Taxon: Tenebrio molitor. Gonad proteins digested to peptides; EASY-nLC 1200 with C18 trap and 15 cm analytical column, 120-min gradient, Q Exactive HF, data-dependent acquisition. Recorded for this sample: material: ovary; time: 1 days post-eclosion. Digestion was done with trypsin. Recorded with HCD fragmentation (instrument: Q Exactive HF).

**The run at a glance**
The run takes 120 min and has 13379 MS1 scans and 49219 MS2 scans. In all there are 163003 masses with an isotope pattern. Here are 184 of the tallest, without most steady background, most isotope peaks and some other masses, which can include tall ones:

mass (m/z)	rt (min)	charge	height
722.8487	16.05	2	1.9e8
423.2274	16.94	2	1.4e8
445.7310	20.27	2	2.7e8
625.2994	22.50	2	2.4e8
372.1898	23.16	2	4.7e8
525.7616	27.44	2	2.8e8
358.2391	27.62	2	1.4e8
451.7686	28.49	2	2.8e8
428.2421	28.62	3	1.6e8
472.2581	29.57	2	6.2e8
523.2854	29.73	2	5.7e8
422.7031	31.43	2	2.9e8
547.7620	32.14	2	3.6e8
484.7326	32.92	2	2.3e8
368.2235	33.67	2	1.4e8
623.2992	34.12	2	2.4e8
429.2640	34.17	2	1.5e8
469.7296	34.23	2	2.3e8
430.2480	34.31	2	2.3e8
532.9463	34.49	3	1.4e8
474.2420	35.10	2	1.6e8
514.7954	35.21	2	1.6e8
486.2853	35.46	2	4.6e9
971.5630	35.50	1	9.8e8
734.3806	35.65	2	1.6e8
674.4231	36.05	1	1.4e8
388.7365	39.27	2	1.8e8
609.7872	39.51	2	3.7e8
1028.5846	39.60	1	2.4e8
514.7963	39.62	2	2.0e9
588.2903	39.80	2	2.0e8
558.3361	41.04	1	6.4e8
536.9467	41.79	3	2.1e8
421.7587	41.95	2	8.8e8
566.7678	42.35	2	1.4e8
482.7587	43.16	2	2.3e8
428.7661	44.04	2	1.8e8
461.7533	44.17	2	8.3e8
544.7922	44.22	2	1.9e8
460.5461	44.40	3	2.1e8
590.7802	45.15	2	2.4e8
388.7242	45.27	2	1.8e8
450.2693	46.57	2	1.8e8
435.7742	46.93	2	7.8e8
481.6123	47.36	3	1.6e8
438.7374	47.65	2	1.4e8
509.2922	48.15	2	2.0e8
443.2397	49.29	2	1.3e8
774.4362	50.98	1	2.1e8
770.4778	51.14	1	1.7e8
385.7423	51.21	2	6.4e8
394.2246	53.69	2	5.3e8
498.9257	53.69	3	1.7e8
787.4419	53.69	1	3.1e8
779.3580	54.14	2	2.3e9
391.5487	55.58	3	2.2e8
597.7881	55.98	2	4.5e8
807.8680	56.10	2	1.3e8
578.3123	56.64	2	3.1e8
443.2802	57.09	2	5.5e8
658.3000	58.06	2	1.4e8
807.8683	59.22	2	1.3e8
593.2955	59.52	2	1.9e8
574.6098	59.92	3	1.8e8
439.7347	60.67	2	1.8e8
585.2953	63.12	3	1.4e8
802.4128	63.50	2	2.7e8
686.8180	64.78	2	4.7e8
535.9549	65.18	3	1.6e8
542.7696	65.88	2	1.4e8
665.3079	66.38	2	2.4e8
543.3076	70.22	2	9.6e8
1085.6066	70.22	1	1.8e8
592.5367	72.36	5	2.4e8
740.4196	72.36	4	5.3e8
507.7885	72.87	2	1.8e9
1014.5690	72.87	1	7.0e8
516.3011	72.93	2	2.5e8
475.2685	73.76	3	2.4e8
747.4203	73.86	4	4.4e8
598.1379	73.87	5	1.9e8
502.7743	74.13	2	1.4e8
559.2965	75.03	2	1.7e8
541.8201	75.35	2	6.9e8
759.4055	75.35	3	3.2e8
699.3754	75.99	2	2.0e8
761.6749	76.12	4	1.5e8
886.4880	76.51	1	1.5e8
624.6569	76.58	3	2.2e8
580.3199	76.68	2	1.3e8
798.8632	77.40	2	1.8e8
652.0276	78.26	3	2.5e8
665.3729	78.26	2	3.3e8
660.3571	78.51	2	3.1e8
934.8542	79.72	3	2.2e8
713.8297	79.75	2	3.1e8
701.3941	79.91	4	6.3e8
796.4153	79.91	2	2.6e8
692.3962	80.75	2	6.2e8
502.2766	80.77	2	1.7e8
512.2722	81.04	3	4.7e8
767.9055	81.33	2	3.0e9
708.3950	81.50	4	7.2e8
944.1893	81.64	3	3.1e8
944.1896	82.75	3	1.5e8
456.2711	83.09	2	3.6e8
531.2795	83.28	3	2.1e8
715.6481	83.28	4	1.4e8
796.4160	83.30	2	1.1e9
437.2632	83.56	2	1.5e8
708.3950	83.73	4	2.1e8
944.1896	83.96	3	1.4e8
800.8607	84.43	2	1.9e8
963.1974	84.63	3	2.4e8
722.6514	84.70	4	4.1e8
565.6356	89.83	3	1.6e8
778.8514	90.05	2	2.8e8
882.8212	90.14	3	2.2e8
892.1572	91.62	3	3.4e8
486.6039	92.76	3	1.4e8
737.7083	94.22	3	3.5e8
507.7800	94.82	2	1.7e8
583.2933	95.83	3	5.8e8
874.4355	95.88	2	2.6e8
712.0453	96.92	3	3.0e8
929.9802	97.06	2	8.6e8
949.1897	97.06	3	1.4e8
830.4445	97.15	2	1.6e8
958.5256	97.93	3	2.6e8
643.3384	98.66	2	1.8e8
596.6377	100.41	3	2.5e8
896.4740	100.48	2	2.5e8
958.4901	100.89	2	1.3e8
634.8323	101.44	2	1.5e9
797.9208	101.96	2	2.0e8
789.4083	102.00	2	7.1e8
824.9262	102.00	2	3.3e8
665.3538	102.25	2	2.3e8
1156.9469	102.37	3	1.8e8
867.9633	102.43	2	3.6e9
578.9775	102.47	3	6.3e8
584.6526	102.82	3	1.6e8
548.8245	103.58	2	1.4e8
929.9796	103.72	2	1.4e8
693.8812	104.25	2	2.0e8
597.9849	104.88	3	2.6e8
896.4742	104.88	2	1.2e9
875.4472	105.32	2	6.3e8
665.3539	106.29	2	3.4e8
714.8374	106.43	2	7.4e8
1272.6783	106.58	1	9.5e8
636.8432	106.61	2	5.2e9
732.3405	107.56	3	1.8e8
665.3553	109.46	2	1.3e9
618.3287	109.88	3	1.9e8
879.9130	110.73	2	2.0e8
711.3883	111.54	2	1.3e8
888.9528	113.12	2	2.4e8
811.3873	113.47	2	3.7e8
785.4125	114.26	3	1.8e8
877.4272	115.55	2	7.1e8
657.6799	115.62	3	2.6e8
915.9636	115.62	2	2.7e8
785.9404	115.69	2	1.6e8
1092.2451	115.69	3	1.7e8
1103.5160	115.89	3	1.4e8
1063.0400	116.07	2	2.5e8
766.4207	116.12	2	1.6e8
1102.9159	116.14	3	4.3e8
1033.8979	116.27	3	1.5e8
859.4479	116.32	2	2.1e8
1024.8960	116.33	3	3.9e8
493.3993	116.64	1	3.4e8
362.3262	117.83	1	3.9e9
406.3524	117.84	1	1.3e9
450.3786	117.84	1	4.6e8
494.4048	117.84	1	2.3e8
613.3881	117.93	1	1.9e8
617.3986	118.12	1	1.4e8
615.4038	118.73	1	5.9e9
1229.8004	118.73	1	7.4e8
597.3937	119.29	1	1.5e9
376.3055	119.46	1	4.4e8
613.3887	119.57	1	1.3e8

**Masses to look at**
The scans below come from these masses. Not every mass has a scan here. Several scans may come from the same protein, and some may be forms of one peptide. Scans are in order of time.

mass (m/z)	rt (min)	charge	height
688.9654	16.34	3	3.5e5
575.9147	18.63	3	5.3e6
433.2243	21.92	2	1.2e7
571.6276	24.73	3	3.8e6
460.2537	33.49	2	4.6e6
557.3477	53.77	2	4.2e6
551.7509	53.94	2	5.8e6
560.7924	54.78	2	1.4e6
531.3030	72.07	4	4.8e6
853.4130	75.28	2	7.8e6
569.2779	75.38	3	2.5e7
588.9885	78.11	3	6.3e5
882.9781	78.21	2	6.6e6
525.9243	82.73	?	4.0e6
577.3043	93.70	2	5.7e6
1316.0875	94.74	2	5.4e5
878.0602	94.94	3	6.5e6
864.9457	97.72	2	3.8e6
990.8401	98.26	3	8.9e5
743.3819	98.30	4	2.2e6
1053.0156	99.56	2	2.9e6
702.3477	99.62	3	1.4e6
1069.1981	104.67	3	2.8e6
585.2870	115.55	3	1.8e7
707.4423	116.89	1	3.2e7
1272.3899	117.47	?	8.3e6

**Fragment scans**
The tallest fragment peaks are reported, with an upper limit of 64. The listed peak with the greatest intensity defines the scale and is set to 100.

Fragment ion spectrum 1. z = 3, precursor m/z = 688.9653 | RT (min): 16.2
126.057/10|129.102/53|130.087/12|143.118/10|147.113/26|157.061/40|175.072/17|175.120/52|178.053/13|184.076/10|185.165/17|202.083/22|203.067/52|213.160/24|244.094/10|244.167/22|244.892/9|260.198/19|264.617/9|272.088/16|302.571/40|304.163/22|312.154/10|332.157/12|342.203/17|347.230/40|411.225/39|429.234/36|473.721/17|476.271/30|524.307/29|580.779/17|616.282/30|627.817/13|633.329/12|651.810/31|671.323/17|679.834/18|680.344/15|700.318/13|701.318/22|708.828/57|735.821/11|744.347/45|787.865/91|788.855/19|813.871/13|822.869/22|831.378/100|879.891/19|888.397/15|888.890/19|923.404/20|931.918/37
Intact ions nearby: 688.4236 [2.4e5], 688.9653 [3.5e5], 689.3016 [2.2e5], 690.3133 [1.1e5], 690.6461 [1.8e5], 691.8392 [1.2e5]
Suggested sequence: SDSNSSANAAVDENRNEER
Match confidence: confident
From: RRM domain-containing protein (GEV33_013536, A0A8J6L7A3)
Fragment annotation: 175.072 a2, 175.120 y1, 202.083 int. SN, 203.067 b2, 244.094 int. EN, 272.088 b3-H2O, 304.163 y2, 473.721 y7^2, 616.282 y10^2, 651.810 y11^2, 700.318 y12-NH3^2, 708.828 y12^2, 744.347 y13^2, 787.865 y14^2, 822.869 y15-NH3^2, 831.378 y15^2, 879.891 y16-NH3^2, 888.397 y16^2, 923.404 y17-NH3^2, 931.918 y17^2

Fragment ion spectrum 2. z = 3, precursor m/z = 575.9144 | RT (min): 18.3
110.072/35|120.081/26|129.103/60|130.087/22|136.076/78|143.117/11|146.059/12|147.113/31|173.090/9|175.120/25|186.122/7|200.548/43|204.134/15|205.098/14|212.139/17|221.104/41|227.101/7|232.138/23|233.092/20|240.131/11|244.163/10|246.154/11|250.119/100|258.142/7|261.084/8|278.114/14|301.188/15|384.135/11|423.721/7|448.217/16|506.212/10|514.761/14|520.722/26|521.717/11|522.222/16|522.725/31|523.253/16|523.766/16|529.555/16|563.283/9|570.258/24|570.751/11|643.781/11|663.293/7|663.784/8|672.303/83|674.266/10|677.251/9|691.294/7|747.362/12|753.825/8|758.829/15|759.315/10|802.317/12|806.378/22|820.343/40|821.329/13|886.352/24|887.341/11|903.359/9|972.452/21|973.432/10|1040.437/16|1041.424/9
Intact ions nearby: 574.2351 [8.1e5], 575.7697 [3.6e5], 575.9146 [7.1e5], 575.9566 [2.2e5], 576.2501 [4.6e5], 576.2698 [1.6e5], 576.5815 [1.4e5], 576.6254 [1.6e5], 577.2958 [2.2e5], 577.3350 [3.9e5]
Suggested sequence: unknown

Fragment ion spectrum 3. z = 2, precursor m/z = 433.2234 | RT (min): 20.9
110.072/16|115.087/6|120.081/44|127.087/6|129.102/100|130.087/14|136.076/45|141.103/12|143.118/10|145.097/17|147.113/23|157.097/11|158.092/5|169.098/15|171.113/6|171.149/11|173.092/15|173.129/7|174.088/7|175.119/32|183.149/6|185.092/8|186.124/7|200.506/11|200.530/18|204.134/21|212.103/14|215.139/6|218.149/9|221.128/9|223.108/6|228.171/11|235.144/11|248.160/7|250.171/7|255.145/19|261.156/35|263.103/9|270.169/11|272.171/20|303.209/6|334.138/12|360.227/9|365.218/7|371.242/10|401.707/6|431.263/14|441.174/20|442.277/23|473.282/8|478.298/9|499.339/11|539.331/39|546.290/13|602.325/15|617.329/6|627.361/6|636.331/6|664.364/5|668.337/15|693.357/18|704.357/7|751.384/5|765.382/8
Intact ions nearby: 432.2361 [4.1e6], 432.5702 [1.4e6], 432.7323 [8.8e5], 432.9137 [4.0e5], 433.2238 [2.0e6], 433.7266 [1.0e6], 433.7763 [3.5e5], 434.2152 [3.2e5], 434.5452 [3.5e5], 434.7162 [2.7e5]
Suggested sequence: NSGELFAK
Match confidence: fairly confident
From: 26S proteasome regulatory subunit 8 (GEV33_010249, A0A8J6L9Z8)
Fragment annotation: 120.081 F immonium, 129.102 y1-H2O, 130.087 y1-NH3, 147.113 y1, 174.088 a2, 218.149 y2, 365.218 y3, 478.298 y4, 664.364 y6, 751.384 y7
Likely co-fragmented peptide: KVPNNDSPAVPR/3 at m/z 431.90, with 175.119 y1, 228.171 b2, 272.171 y2, 371.242 y3, 442.277 y4, 539.331 y5, 668.337 b6

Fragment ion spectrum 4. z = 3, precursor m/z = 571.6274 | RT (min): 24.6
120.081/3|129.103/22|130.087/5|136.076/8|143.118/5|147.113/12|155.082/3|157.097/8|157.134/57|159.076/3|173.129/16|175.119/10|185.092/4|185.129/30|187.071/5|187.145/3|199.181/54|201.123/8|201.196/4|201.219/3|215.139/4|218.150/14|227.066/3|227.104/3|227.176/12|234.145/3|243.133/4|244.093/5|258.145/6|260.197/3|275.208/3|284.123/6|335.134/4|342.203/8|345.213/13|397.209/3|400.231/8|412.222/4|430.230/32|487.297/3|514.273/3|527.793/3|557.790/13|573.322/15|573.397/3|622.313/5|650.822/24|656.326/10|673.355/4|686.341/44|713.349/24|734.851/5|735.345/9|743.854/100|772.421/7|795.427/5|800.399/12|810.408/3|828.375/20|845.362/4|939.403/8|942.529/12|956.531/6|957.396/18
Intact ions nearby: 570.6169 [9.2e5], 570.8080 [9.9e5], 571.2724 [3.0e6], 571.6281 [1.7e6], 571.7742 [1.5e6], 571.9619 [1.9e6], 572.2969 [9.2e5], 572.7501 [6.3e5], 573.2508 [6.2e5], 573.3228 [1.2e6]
Suggested sequence: LIDAGESSQGAQRPQR
Match confidence: confident
From: 10 kDa heat shock protein, mitochondrial (GEV33_006505, A0A8J6HKD6)
Fragment annotation: 159.076 int. DA-CO, 175.119 y1, 187.071 int. DA, 199.181 a2, 227.176 b2, 244.093 int. DAG, 342.203 b3, 400.231 y3, 514.273 y9^2, 557.790 y10^2, 622.313 y11^2, 650.822 y12^2, 686.341 b7, 734.851 y14-H2O^2, 735.345 y14-NH3^2, 743.854 y14^2, 795.427 y7-NH3, 800.399 y15^2
Likely co-fragmented peptide: ALEDGPEPDAK/2 at m/z 571.27, with 147.113 y1, 185.129 b2, 218.150 y2, 430.230 y4, 656.326 y6, 713.349 y7, 828.375 y8

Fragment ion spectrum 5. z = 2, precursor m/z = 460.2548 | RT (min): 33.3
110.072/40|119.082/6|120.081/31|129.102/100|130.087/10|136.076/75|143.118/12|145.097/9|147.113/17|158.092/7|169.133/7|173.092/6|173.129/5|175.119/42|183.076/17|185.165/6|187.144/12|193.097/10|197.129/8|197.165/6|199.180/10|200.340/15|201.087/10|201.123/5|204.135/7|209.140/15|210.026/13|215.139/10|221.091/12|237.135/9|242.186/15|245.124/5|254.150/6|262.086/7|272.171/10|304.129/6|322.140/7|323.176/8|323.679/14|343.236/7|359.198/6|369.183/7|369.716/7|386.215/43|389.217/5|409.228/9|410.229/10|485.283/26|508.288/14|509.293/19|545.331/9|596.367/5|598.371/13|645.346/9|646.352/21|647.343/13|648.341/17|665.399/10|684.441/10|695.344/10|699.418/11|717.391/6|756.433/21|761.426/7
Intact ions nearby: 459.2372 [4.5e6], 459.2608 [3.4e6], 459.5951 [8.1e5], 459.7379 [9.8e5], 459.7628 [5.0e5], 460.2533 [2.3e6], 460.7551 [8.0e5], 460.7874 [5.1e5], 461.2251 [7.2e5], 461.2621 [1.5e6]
Suggested sequence: YGTLVPNR
Match confidence: confident
From: RRM domain-containing protein (GEV33_013536, A0A8J6L7A3)
Fragment annotation: 136.076 Y immonium, 158.092 y1-NH3, 175.119 y1, 193.097 a2, 221.091 b2, 304.129 b3-H2O, 322.140 b3, 369.183 y3-NH3, 369.716 y7-H2O^2, 386.215 y3, 485.283 y4, 598.371 y5, 699.418 y6, 756.433 y7

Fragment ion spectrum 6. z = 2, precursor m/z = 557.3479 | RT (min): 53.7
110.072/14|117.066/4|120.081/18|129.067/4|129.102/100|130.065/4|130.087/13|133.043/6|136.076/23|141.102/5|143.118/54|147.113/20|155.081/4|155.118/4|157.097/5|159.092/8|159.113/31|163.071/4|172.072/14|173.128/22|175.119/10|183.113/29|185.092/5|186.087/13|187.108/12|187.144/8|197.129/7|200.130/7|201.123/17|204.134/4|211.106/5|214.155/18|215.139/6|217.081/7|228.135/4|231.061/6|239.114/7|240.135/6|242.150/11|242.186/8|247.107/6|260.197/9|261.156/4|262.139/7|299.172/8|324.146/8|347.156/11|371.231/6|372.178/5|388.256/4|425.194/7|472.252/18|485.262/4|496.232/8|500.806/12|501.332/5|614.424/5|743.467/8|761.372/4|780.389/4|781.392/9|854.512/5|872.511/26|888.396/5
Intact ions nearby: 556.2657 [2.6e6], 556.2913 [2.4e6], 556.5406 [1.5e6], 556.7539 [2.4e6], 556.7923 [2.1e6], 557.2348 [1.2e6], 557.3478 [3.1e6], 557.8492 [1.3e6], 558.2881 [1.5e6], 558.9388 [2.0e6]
Suggested sequence: LKEEILQLK
Match confidence: confident
From: MSP domain-containing protein (GEV33_013482, A0A8J6H8Q0)
Fragment annotation: 129.102 y1-H2O, 130.087 y1-NH3, 147.113 y1, 242.186 b2, 260.197 y2, 371.231 b3, 388.256 y3, 500.806 y8^2, 614.424 y5, 743.467 y6, 872.511 y7

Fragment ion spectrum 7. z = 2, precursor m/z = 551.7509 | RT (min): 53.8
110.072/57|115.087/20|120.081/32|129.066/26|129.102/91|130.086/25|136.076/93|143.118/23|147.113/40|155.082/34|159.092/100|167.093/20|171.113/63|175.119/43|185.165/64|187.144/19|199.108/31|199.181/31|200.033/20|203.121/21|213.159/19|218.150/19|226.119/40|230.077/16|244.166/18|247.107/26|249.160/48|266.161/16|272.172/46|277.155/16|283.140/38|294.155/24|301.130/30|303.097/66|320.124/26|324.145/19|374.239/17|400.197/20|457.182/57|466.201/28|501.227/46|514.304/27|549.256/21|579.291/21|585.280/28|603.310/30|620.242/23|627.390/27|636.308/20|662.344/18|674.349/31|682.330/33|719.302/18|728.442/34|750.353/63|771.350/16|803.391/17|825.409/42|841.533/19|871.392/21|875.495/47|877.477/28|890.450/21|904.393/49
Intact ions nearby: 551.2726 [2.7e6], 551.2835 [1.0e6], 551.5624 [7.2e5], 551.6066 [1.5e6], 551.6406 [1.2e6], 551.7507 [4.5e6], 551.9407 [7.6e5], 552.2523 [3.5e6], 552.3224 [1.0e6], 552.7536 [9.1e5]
Suggested sequence: TPGQVYHWD
Match confidence: confident
From: 10 kDa heat shock protein, mitochondrial (GEV33_006505, A0A8J6HKD6)
Fragment annotation: 110.072 H immonium, 136.076 Y immonium, 159.092 W immonium, 171.113 a2, 199.108 b2, 283.140 int. PGQ, 320.124 y2, 400.197 int. VYH, 457.182 y3, 501.227 y8^2, 620.242 y4, 682.330 int. PGQVYH, 904.393 y7

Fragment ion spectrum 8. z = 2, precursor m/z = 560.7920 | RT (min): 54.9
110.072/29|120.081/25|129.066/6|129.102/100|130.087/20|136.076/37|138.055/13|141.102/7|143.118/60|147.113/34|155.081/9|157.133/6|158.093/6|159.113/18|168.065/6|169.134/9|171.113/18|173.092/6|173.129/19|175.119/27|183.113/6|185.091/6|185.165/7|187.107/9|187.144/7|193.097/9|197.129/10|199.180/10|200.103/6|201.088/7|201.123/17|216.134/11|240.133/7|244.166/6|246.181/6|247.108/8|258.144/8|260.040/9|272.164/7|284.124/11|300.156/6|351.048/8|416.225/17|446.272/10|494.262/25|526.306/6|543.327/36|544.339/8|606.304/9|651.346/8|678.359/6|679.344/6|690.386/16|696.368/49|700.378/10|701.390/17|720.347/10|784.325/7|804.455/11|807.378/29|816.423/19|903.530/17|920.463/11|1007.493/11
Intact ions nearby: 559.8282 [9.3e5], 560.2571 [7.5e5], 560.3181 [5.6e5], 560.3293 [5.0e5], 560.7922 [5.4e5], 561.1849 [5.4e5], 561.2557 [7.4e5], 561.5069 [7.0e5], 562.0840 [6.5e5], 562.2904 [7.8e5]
Suggested sequence: LSLSNC[+57.0215]GLTR
Match confidence: confident
From: LRRCT domain-containing protein (GEV33_002095, A0A8J6HTZ0)
Fragment annotation: 158.093 y1-NH3, 173.129 a2, 175.119 y1, 183.113 b2-H2O, 201.123 b2, 446.272 y4, 606.304 y5, 720.347 y6, 807.378 y7, 920.463 y8, 1007.493 y9

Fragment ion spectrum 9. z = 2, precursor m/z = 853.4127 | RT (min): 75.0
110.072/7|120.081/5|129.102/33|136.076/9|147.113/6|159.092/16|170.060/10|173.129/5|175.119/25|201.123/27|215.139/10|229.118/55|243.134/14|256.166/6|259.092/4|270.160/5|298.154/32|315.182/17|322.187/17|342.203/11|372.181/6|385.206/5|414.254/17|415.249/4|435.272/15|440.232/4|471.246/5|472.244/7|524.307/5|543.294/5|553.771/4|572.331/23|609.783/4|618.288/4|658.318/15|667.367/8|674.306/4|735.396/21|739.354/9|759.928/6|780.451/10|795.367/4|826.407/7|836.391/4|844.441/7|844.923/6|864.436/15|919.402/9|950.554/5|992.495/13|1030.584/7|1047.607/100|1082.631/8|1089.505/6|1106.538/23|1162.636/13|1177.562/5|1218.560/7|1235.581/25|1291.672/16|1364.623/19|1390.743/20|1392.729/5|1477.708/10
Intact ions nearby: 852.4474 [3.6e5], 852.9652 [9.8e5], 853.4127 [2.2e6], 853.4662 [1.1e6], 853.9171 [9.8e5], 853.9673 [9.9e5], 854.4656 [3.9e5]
Suggested sequence: VELEENQEYHLFR
Match confidence: confident
From: 10 kDa heat shock protein, mitochondrial (GEV33_006505, A0A8J6HKD6)
Fragment annotation: 110.072 H immonium, 120.081 F immonium, 136.076 Y immonium, 175.119 y1, 201.123 a2, 215.139 int. EL-CO, 229.118 b2, 243.134 int. EL, 259.092 int. EE, 322.187 y2, 342.203 b3, 435.272 y3, 471.246 b4, 553.771 y8^2, 572.331 y4, 609.783 y9-NH3^2, 618.288 y9^2, 674.306 y10-NH3^2, 735.396 y5, 739.354 y11^2, 795.367 y12-NH3^2, 864.436 y6, 992.495 y7, 1089.505 y8-NH3, 1106.538 y8, 1218.560 y9-NH3, 1235.581 y9, 1364.623 y10, 1477.708 y11
Likely co-fragmented peptide: WKVEDPGIINLQHR/2 at m/z 852.96, with 315.182 b2, 543.294 b4, 658.318 b5, 667.367 y5, 780.451 y6, 950.554 y8, 1047.607 y9, 1162.636 y10, 1291.672 y11, 1390.743 y12

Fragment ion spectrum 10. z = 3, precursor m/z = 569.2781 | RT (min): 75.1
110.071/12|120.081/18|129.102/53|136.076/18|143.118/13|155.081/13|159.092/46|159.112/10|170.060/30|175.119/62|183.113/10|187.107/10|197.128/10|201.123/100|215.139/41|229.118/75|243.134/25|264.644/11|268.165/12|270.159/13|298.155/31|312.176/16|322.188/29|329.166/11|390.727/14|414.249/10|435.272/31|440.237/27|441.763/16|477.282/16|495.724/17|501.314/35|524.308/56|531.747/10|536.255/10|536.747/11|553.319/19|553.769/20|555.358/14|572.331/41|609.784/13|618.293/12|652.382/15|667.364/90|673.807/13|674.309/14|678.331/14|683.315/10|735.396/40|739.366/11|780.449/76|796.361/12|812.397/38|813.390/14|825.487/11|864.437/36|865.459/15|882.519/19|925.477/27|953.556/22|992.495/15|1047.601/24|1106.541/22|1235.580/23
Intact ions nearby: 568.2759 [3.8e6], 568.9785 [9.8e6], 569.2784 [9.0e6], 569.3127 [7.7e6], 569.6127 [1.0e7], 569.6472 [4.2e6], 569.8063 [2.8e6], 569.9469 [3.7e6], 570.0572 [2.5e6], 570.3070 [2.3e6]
Same neutral mass as scan 9, at another charge and at about the same time. Recurring here: that scan's y4, y5, y6, y7, y8, y8^2, y9 and y9^2.
Suggested sequence: VELEENQEYHLFR
Match confidence: confident
From: 10 kDa heat shock protein, mitochondrial (GEV33_006505, A0A8J6HKD6)
Fragment annotation: 110.071 H immonium, 120.081 F immonium, 136.076 Y immonium, 175.119 y1, 201.123 a2, 229.118 b2, 322.188 y2, 435.272 y3, 536.255 y12^3, 553.769 y8^2, 572.331 y4, 609.784 y9-NH3^2, 618.293 y9^2, 673.807 y10-H2O^2, 674.309 y10-NH3^2, 735.396 y5, 864.437 y6, 992.495 y7, 1106.541 y8, 1235.580 y9

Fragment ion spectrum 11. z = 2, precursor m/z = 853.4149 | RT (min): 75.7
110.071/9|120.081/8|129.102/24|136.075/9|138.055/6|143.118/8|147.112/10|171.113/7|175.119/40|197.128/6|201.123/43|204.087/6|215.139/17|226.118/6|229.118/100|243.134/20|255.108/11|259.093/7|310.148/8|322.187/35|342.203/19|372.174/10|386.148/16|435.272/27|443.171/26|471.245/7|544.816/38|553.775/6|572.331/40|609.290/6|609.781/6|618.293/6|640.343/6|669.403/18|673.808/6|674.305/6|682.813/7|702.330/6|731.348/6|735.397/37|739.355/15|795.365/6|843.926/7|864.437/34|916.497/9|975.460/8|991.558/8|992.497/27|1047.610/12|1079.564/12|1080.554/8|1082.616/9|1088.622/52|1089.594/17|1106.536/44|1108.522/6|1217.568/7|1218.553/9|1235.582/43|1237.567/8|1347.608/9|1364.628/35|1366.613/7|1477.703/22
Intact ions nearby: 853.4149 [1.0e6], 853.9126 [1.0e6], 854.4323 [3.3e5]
Same neutral mass as scan 10, at another charge. Shared peaks include that scan's y4, y5, y6, y7, y8, y8^2, y9 and y9^2.
Suggested sequence: VELEENQEYHLFR
Match confidence: confident
From: 10 kDa heat shock protein, mitochondrial (GEV33_006505, A0A8J6HKD6)
Fragment annotation: 110.071 H immonium, 120.081 F immonium, 136.075 Y immonium, 175.119 y1, 201.123 a2, 215.139 int. EL-CO, 229.118 b2, 243.134 int. EL, 259.093 int. EE, 322.187 y2, 342.203 b3, 372.174 int. ELE, 435.272 y3, 471.245 b4, 553.775 y8^2, 572.331 y4, 609.290 y9-H2O^2, 609.781 y9-NH3^2, 618.293 y9^2, 673.808 y10-H2O^2, 674.305 y10-NH3^2, 682.813 y10^2, 735.397 y5, 739.355 y11^2, 795.365 y12-NH3^2, 864.437 y6, 975.460 y7-NH3, 992.497 y7, 1106.536 y8, 1217.568 y9-H2O, 1218.553 y9-NH3, 1235.582 y9, 1347.608 y10-NH3, 1364.628 y10, 1477.703 y11

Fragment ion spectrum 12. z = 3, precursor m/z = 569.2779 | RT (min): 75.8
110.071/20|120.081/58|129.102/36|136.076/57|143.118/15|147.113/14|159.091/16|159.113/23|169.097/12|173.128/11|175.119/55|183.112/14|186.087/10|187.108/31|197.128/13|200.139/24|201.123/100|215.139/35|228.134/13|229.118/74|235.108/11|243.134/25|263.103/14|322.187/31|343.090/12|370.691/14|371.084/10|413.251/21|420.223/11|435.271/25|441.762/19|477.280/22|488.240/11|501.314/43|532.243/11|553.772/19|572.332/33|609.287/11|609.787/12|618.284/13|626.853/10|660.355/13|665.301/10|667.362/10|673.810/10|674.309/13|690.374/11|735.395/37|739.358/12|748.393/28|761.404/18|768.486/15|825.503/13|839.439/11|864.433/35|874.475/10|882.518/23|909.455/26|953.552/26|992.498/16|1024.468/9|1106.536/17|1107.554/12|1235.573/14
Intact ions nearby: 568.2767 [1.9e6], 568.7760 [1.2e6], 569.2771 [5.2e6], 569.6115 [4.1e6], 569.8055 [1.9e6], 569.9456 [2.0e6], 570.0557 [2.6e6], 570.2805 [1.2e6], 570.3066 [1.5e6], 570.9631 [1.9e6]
The same precursor as scan 10. Recurring here: that scan's y3, y4, y5, y6, y7, y8, y8^2 and y9.
Suggested sequence: VELEENQEYHLFR
Match confidence: confident
From: 10 kDa heat shock protein, mitochondrial (GEV33_006505, A0A8J6HKD6)
Fragment annotation: 110.071 H immonium, 120.081 F immonium, 136.076 Y immonium, 175.119 y1, 201.123 a2, 215.139 int. EL-CO, 229.118 b2, 243.134 int. EL, 322.187 y2, 435.271 y3, 488.240 y7-NH3^2, 553.772 y8^2, 572.332 y4, 609.287 y9-H2O^2, 609.787 y9-H2O^2 13C, 673.810 y10-H2O^2, 674.309 y10-H2O^2 13C, 735.395 y5, 739.358 y11^2, 864.433 y6, 992.498 y7, 1106.536 y8, 1235.573 y9

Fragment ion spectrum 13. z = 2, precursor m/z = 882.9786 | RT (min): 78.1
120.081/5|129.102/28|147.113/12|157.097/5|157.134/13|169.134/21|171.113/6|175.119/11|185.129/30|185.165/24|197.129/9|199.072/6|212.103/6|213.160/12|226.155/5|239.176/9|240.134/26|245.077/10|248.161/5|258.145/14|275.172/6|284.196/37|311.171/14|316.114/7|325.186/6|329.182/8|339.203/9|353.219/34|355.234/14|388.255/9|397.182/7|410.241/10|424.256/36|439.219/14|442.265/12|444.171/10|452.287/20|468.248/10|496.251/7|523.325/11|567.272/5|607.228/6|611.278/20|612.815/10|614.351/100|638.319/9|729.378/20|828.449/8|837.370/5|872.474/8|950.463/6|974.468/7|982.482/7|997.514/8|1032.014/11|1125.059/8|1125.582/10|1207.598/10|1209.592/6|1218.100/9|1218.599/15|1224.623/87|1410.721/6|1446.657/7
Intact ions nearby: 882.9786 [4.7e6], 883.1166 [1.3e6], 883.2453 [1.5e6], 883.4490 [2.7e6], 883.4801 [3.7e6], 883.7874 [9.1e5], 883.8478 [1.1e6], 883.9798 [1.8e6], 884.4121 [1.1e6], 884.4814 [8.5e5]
Suggested sequence: AIVASVPNNAVDPELQK
Match confidence: confident
From: MSP domain-containing protein (GEV33_013482, A0A8J6H8Q0)
Fragment annotation: 129.102 y1-H2O, 147.113 y1, 157.134 a2, 169.134 int. VP-CO, 171.113 int. VA, 185.129 b2, 185.165 int. IV-CO, 197.129 int. VP, 212.103 int. PN, 213.160 int. IV, 258.145 y2-NH3, 275.172 y2, 284.196 b3, 311.171 int. VPN, 355.234 b4, 388.255 y3, 397.182 int. PNNA, 424.256 b5-H2O, 442.265 b5, 468.248 int. PELQ, 496.251 int. PNNAV, 523.325 b6-H2O, 611.278 int. PNNAVD, 612.815 y11^2, 614.351 y5, 729.378 y6, 828.449 y7, 1207.598 y11-NH3, 1224.623 y11, 1410.721 y13

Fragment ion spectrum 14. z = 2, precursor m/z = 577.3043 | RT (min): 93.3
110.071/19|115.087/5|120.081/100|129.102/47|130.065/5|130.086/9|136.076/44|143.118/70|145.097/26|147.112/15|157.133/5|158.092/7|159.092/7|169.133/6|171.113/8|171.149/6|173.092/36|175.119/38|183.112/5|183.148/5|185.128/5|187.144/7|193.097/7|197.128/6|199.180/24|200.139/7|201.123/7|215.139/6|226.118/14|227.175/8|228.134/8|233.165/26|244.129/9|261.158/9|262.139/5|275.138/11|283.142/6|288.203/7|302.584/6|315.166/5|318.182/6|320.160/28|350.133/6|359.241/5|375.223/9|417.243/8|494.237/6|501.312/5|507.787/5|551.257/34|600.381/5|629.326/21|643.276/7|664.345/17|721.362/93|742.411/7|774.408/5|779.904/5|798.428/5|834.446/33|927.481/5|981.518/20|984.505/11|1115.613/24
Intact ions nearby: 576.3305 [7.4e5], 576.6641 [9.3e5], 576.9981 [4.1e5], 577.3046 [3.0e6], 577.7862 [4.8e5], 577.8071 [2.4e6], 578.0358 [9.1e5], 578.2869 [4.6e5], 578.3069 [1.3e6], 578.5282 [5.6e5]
Suggested sequence: TAFIGIGFGDR
Match confidence: confident
From: 26S proteasome regulatory subunit 8 (GEV33_010249, A0A8J6L9Z8)
Fragment annotation: 120.081 F immonium, 143.118 int. IG-CO, 145.097 a2, 158.092 y1-NH3, 171.113 int. IG, 173.092 b2, 175.119 y1, 228.134 int. GIG, 233.165 int. FI-CO, 261.158 int. FI, 318.182 int. FIG, 320.160 b3, 494.237 y4, 551.257 y5, 664.345 y6, 721.362 y7, 834.446 y8, 981.518 y9
Likely co-fragmented peptide: ILAADKPYILPDELR/3 at m/z 576.33, with 227.175 b2, 288.203 y2, 417.243 y3, 629.326 y5, 742.411 y6, 1115.613 y9

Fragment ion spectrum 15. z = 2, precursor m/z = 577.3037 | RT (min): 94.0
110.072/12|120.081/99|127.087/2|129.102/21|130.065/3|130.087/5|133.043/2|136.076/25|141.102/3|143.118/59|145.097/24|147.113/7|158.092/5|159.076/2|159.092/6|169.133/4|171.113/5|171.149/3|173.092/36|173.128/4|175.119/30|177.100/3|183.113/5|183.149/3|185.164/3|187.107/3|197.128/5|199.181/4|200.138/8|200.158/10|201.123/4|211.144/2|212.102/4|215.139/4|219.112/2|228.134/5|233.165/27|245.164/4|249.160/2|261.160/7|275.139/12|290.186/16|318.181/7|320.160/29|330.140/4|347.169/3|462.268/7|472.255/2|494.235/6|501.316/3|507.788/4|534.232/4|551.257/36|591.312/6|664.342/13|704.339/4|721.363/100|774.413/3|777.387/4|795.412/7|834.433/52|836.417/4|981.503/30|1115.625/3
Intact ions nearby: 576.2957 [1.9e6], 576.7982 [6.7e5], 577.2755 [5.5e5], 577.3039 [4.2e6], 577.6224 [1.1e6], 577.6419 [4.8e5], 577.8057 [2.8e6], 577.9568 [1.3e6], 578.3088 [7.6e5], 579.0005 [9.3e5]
Same precursor as scan 14. Recurring here: scan 14's b2, b3, y1, y4, y5, y6 and y7.
Suggested sequence: TAFIGIGFGDR
Match confidence: confident
From: 26S proteasome regulatory subunit 8 (GEV33_010249, A0A8J6L9Z8)
Fragment annotation: 120.081 F immonium, 143.118 int. IG-CO, 145.097 a2, 158.092 y1-NH3, 171.113 int. IG, 173.092 b2, 175.119 y1, 219.112 int. AF, 228.134 int. GIG, 233.165 int. FI-CO, 261.160 int. FI, 318.181 int. FIG, 320.160 b3, 330.140 y3-NH3, 347.169 y3, 472.255 b5-H2O, 494.235 y4, 534.232 y5-NH3, 551.257 y5, 664.342 y6, 704.339 y7-NH3, 721.363 y7

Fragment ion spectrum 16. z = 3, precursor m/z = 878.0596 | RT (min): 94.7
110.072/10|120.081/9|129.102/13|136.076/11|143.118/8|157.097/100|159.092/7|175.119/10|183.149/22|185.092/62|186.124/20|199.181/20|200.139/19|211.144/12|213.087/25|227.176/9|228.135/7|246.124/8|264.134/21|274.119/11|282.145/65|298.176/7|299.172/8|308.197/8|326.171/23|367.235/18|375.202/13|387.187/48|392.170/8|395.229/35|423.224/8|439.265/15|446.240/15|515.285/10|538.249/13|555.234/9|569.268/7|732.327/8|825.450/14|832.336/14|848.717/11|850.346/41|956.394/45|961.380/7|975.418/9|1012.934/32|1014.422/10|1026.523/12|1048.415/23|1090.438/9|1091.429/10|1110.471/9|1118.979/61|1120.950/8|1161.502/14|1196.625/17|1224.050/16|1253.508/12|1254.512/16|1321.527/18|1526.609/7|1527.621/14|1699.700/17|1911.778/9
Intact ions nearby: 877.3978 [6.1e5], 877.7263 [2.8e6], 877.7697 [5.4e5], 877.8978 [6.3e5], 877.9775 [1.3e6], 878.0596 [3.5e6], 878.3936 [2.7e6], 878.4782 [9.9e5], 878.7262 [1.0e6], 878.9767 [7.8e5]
Suggested sequence: SPPLPDLPDGPSHC[+57.0215]LSENYYC[+57.0215]GR selected as M+1
Match confidence: confident
From: 10 kDa heat shock protein, mitochondrial (GEV33_006505, A0A8J6HKD6)
Fragment annotation: 110.072 H immonium, 136.076 Y immonium, 157.097 a2, 175.119 y1, 183.149 int. PL-CO, 185.092 b2, 211.144 int. PL, 213.087 int. PD, 264.134 b3-H2O, 282.145 b3, 308.197 int. PPL, 326.171 int. LPD, 367.235 a4, 392.170 y3, 395.229 b4, 423.224 int. PLPD, 538.249 int. PDLPD, 555.234 y4, 832.336 y6, 848.717 y22^3, 850.346 y14^2, 956.394 y16^2, 961.380 y7, 1012.934 y17^2, 1048.415 y8, 1110.471 y19-NH3^2, 1118.979 y19^2, 1161.502 y9, 1224.050 y21^2, 1321.527 y10, 1527.621 y12-H2O, 1699.700 y14, 1911.778 y16

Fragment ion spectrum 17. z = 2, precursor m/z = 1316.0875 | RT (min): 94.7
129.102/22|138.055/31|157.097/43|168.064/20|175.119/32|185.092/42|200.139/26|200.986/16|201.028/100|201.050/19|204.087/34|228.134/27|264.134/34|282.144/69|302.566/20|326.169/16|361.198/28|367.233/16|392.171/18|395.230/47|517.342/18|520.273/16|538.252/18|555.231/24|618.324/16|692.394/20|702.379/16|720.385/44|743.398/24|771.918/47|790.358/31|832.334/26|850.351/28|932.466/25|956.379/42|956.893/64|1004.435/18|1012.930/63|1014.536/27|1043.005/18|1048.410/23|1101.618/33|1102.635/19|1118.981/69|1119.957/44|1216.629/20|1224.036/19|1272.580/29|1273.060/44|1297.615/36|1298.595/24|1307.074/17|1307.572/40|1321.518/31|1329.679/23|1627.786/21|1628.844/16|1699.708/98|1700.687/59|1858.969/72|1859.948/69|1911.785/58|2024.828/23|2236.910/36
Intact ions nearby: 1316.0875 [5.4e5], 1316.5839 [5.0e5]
Suggested sequence: SPPLPDLPDGPSHC[+57.0215]LSENYYC[+57.0215]GR
Match confidence: confident
From: 10 kDa heat shock protein, mitochondrial (GEV33_006505, A0A8J6HKD6)
Fragment annotation: 157.097 a2, 175.119 y1, 185.092 b2, 264.134 b3-H2O, 282.144 b3, 326.169 int. LPD, 367.233 a4, 392.171 y3, 395.230 b4, 520.273 int. PPLPD, 538.252 int. PDLPD, 555.231 y4, 692.394 a7, 702.379 b7-H2O, 720.385 b7, 832.334 y6, 850.351 y14^2, 932.466 b9, 956.379 y16^2, 1004.435 y17-NH3^2, 1012.930 y17^2, 1048.410 y8, 1118.981 y19^2, 1224.036 y21^2, 1272.580 y22^2, 1307.074 p-H2O^2, 1307.572 p-NH3^2, 1321.518 y10, 1699.708 y14, 1911.785 y16, 2024.828 y17, 2236.910 y19

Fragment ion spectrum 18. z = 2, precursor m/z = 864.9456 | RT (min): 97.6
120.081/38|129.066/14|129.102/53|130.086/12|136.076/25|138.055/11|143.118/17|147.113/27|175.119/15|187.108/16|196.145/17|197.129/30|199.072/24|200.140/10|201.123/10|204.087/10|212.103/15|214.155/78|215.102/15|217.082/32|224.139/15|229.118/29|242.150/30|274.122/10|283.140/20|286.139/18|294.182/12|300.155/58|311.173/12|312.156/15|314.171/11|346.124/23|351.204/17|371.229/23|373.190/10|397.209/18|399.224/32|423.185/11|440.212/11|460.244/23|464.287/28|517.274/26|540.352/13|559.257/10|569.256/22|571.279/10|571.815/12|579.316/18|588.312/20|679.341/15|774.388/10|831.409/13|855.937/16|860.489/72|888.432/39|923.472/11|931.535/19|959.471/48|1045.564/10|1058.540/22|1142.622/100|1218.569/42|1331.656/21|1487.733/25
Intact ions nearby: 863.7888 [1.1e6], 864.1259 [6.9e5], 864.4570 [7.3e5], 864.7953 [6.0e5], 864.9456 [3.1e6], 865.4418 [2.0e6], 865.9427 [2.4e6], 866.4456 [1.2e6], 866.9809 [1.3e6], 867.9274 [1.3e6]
Suggested sequence: QISEEPNAPALDLGFK
Match confidence: confident
From: 26S proteasome regulatory subunit 8 (GEV33_010249, A0A8J6L9Z8)
Fragment annotation: 120.081 F immonium, 129.102 y1-H2O, 130.086 y1-NH3, 147.113 y1, 214.155 a2, 224.139 b2-H2O, 242.150 b2, 283.140 int. PNA, 286.139 int. DLG, 294.182 y2, 311.173 b3-H2O, 312.156 b3-NH3, 346.124 int. SEE, 351.204 y3, 397.209 int. PALD, 440.212 b4-H2O, 464.287 y4, 569.256 b5-H2O, 571.815 y11^2, 579.316 y5, 855.937 p-H2O^2, 860.489 y8, 1045.564 y10, 1142.622 y11, 1487.733 y14
Likely co-fragmented peptide: LDAVIC[+57.0215]VAGGWAGGNAAK/2 at m/z 865.44, with 229.118 b2, 300.155 b3, 399.224 b4, 517.274 y6, 588.312 y7, 774.388 y8, 831.409 y9, 888.432 y10, 959.471 y11, 1058.540 y12, 1218.569 y13, 1331.656 y14

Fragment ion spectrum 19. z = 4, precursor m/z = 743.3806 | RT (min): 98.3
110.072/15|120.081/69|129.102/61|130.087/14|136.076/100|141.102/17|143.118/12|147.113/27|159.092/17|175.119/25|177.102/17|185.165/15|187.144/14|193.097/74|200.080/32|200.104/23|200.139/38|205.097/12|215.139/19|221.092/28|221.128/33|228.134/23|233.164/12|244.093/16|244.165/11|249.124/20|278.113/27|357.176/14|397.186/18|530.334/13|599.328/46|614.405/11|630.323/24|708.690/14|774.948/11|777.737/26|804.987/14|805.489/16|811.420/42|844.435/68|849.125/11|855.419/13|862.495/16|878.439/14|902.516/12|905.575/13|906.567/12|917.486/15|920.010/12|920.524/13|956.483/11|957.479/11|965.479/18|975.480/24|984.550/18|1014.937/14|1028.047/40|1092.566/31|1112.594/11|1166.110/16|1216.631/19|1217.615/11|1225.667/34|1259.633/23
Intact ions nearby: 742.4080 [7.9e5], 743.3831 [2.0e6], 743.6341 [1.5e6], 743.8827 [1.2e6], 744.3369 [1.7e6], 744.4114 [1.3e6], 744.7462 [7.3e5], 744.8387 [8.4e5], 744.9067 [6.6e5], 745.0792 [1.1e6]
Suggested sequence: GYGFITFESEDDAKRPLKDADNIVLR selected as M+1
Match confidence: fairly confident
From: RRM domain-containing protein (GEV33_013536, A0A8J6L7A3)
Fragment annotation: 120.081 F immonium, 136.076 Y immonium, 175.119 y1, 193.097 a2, 221.092 b2, 278.113 b3, 614.405 y5, 777.737 y20^3, 804.987 y14^2, 805.489 y14^2 13C, 811.420 y21^3, 862.495 y15^2, 920.010 y16^2, 1028.047 y18^2, 1092.566 y19^2, 1166.110 y20^2, 1216.631 y21^2

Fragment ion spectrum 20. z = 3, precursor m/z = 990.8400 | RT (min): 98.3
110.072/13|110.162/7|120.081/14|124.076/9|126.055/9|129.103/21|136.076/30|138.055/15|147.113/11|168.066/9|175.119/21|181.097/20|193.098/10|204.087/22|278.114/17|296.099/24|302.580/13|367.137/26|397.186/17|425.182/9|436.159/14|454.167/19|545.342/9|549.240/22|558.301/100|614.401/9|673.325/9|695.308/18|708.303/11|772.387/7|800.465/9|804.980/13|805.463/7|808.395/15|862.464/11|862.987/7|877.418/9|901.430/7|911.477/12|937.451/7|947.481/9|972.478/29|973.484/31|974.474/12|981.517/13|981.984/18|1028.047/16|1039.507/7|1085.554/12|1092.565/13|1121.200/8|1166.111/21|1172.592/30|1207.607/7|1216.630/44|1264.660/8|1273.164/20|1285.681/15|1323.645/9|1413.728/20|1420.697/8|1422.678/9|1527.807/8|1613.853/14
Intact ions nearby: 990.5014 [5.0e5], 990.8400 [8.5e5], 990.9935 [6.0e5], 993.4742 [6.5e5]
Suggested sequence: GYGFITFESEDDAKRPLKDADNIVLR selected as M+1
Match confidence: fairly confident
From: RRM domain-containing protein (GEV33_013536, A0A8J6L7A3)
Fragment annotation: 120.081 F immonium, 136.076 Y immonium, 175.119 y1, 193.098 a2, 278.114 b3, 397.186 a4, 425.182 b4, 614.401 y5, 800.465 y7, 804.980 y14^2, 1028.047 y18^2, 1092.565 y19^2, 1166.111 y20^2, 1207.607 y21-H2O^2, 1216.630 y21^2, 1264.660 y22-NH3^2, 1273.164 y22^2

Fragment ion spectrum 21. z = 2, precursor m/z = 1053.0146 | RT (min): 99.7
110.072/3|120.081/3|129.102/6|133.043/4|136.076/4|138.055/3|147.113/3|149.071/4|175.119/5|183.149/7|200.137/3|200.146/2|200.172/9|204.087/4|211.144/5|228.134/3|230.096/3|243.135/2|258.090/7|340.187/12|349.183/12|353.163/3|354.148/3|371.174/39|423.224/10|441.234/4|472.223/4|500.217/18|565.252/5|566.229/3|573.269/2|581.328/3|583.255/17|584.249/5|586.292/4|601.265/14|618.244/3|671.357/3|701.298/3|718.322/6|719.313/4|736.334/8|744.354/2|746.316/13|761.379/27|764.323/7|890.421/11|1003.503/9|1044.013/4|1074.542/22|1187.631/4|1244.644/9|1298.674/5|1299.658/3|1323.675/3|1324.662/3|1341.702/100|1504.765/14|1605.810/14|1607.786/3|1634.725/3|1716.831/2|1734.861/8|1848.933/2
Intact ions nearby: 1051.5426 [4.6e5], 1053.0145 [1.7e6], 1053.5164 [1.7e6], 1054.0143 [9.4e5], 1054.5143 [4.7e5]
Suggested sequence: C[+57.0215]PIETYPGIAIEPVTDSSR
Match confidence: confident
From: 26S proteasome regulatory subunit 8 (GEV33_010249, A0A8J6L9Z8)
Fragment annotation: 133.043 a1, 136.076 Y immonium, 175.119 y1, 183.149 int. PI-CO, 211.144 int. PI, 230.096 a2, 243.135 int. IE, 258.090 b2, 340.187 int. PIE, 349.183 y3, 353.163 b3-H2O, 371.174 b3, 441.234 int. PIET, 472.223 a4, 500.217 b4, 565.252 y5, 573.269 a5, 581.328 int. PGIAIE, 583.255 b5-H2O, 601.265 b5, 671.357 y13^2, 736.334 a6, 744.354 y7-NH3, 746.316 b6-H2O, 761.379 y7, 764.323 b6, 890.421 y8, 1003.503 y9, 1044.013 p-H2O^2, 1074.542 y10, 1187.631 y11, 1244.644 y12, 1323.675 y13-H2O, 1324.662 y13-NH3, 1341.702 y13, 1504.765 y14, 1605.810 y15, 1716.831 y16-H2O, 1734.861 y16

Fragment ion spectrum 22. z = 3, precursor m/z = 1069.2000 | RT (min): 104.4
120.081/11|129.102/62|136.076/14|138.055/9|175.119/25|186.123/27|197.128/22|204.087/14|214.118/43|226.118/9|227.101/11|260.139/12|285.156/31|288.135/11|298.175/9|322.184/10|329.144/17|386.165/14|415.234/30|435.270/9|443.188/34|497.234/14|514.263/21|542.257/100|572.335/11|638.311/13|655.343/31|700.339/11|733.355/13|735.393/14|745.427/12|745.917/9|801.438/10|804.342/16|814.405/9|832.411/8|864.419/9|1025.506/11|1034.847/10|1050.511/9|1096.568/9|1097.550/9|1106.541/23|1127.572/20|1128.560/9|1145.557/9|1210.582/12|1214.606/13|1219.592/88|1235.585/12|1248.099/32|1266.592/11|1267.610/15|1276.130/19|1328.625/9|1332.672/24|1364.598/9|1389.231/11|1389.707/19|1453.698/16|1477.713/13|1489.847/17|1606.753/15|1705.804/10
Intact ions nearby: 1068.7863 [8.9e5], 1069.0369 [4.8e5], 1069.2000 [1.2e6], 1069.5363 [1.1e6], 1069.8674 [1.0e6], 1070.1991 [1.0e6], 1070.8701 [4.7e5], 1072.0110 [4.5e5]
Compared with scan 11, this peptide measures about 1499.76 Da heavier. Shared peaks include scan 11's y1, y2, y3, y4, y5, y8, y9 and y11.
Suggested sequence: [+57.0215]-VGDNVLLPEYGGTKVELEENQEYHLFR
Match confidence: leaning
From: 10 kDa heat shock protein, mitochondrial (GEV33_006505, A0A8J6HKD6), if the peptide is right
Fragment annotation: 120.081 F immonium, 129.102 a1, 136.076 Y immonium, 175.119 y1, 186.123 a2, 214.118 b2, 227.101 int. PE, 322.184 y2, 329.144 b3, 386.165 int. GDNV, 435.270 y3, 443.188 b4, 514.263 a5, 542.257 b5, 572.335 y4, 638.311 b6-NH3, 655.343 b6, 735.393 y5, 1097.550 y18-H2O^2, 1106.541 y8, 1210.582 y20-H2O^2, 1214.606 b11, 1219.592 y20^2, 1235.585 y9, 1267.610 y21-NH3^2, 1276.130 y21^2, 1332.672 y22^2, 1477.713 y11, 1606.753 y12, 1705.804 y13

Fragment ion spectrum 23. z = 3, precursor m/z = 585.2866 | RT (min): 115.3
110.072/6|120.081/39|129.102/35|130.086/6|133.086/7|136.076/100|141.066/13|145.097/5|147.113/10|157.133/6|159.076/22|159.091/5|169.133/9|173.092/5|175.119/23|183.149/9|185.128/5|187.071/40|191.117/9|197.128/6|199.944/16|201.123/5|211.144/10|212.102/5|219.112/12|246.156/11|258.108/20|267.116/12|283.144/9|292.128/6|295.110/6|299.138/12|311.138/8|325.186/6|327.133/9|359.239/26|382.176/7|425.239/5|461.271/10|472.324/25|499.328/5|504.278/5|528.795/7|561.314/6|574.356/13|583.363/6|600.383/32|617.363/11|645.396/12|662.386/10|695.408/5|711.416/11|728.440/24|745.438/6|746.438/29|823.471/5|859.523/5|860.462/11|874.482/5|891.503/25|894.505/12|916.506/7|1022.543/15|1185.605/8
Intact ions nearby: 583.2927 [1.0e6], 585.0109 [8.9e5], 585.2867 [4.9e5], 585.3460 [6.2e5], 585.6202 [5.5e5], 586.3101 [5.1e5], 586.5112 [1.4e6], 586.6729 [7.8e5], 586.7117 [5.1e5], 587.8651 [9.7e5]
Suggested sequence: unknown

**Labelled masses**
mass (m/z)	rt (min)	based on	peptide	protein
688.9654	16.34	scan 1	SDSNSSANAAVDENRNEER	RRM domain-containing protein (A0A8J6L7A3)
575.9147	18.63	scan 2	unknown	-
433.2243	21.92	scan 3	NSGELFAK	26S proteasome regulatory subunit 8 (A0A8J6L9Z8)
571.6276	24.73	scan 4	LIDAGESSQGAQRPQR	10 kDa heat shock protein, mitochondrial (A0A8J6HKD6)
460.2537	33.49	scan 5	YGTLVPNR	RRM domain-containing protein (A0A8J6L7A3)
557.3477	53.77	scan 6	LKEEILQLK	MSP domain-containing protein (A0A8J6H8Q0)
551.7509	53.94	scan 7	TPGQVYHWD	10 kDa heat shock protein, mitochondrial (A0A8J6HKD6)
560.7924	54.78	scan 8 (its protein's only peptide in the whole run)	LSLSNC[+57.0215]GLTR	LRRCT domain-containing protein (A0A8J6HTZ0) (rests on one peptide)
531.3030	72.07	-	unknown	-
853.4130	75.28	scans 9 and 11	VELEENQEYHLFR	10 kDa heat shock protein, mitochondrial (A0A8J6HKD6)
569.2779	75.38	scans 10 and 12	VELEENQEYHLFR	10 kDa heat shock protein, mitochondrial (A0A8J6HKD6)
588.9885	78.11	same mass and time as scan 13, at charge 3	AIVASVPNNAVDPELQK	MSP domain-containing protein (A0A8J6H8Q0)
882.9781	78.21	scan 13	AIVASVPNNAVDPELQK	MSP domain-containing protein (A0A8J6H8Q0)
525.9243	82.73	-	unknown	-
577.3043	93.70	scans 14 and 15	TAFIGIGFGDR	26S proteasome regulatory subunit 8 (A0A8J6L9Z8)
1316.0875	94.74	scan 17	SPPLPDLPDGPSHC[+57.0215]LSENYYC[+57.0215]GR	10 kDa heat shock protein, mitochondrial (A0A8J6HKD6)
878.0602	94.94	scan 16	SPPLPDLPDGPSHC[+57.0215]LSENYYC[+57.0215]GR selected as M+1	10 kDa heat shock protein, mitochondrial (A0A8J6HKD6)
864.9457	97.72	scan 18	QISEEPNAPALDLGFK	26S proteasome regulatory subunit 8 (A0A8J6L9Z8)
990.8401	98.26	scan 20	GYGFITFESEDDAKRPLKDADNIVLR selected as M+1	RRM domain-containing protein (A0A8J6L7A3)
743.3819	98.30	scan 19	GYGFITFESEDDAKRPLKDADNIVLR selected as M+1	RRM domain-containing protein (A0A8J6L7A3)
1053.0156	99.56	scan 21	C[+57.0215]PIETYPGIAIEPVTDSSR	26S proteasome regulatory subunit 8 (A0A8J6L9Z8)
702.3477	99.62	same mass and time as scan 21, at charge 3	C[+57.0215]PIETYPGIAIEPVTDSSR	26S proteasome regulatory subunit 8 (A0A8J6L9Z8)
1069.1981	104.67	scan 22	[+57.0215]-VGDNVLLPEYGGTKVELEENQEYHLFR (uncertain)	10 kDa heat shock protein, mitochondrial (A0A8J6HKD6), if the peptide is right
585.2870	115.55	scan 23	unknown	-
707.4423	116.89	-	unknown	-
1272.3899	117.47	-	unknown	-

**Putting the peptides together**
- Scans 1, 5, 19 and 20: 3 peptides of RRM domain-containing protein (GEV33_013536, A0A8J6L7A3). These scans cover residues 824-831, 871-896 and 1383-1401 of its 1525 residues.
- Scans 3, 14, 15, 18 and 21: 4 peptides of 26S proteasome regulatory subunit 8 (GEV33_010249, A0A8J6L9Z8). These scans cover residues 140-166, 179-189 and 211-226 of its 753 residues.
- Scans 4, 7, 9, 10, 11, 12, 16 and 17: 4 peptides of 10 kDa heat shock protein, mitochondrial (GEV33_006505, A0A8J6HKD6). These scans cover residues 80-92, 117-139, 157-172 and 174-182 of its 182 residues. Scan 22 may belong here too.
- Scans 6 and 13: 2 peptides of MSP domain-containing protein (GEV33_013482, A0A8J6H8Q0). These scans cover residues 148-164 and 186-194 of its 239 residues.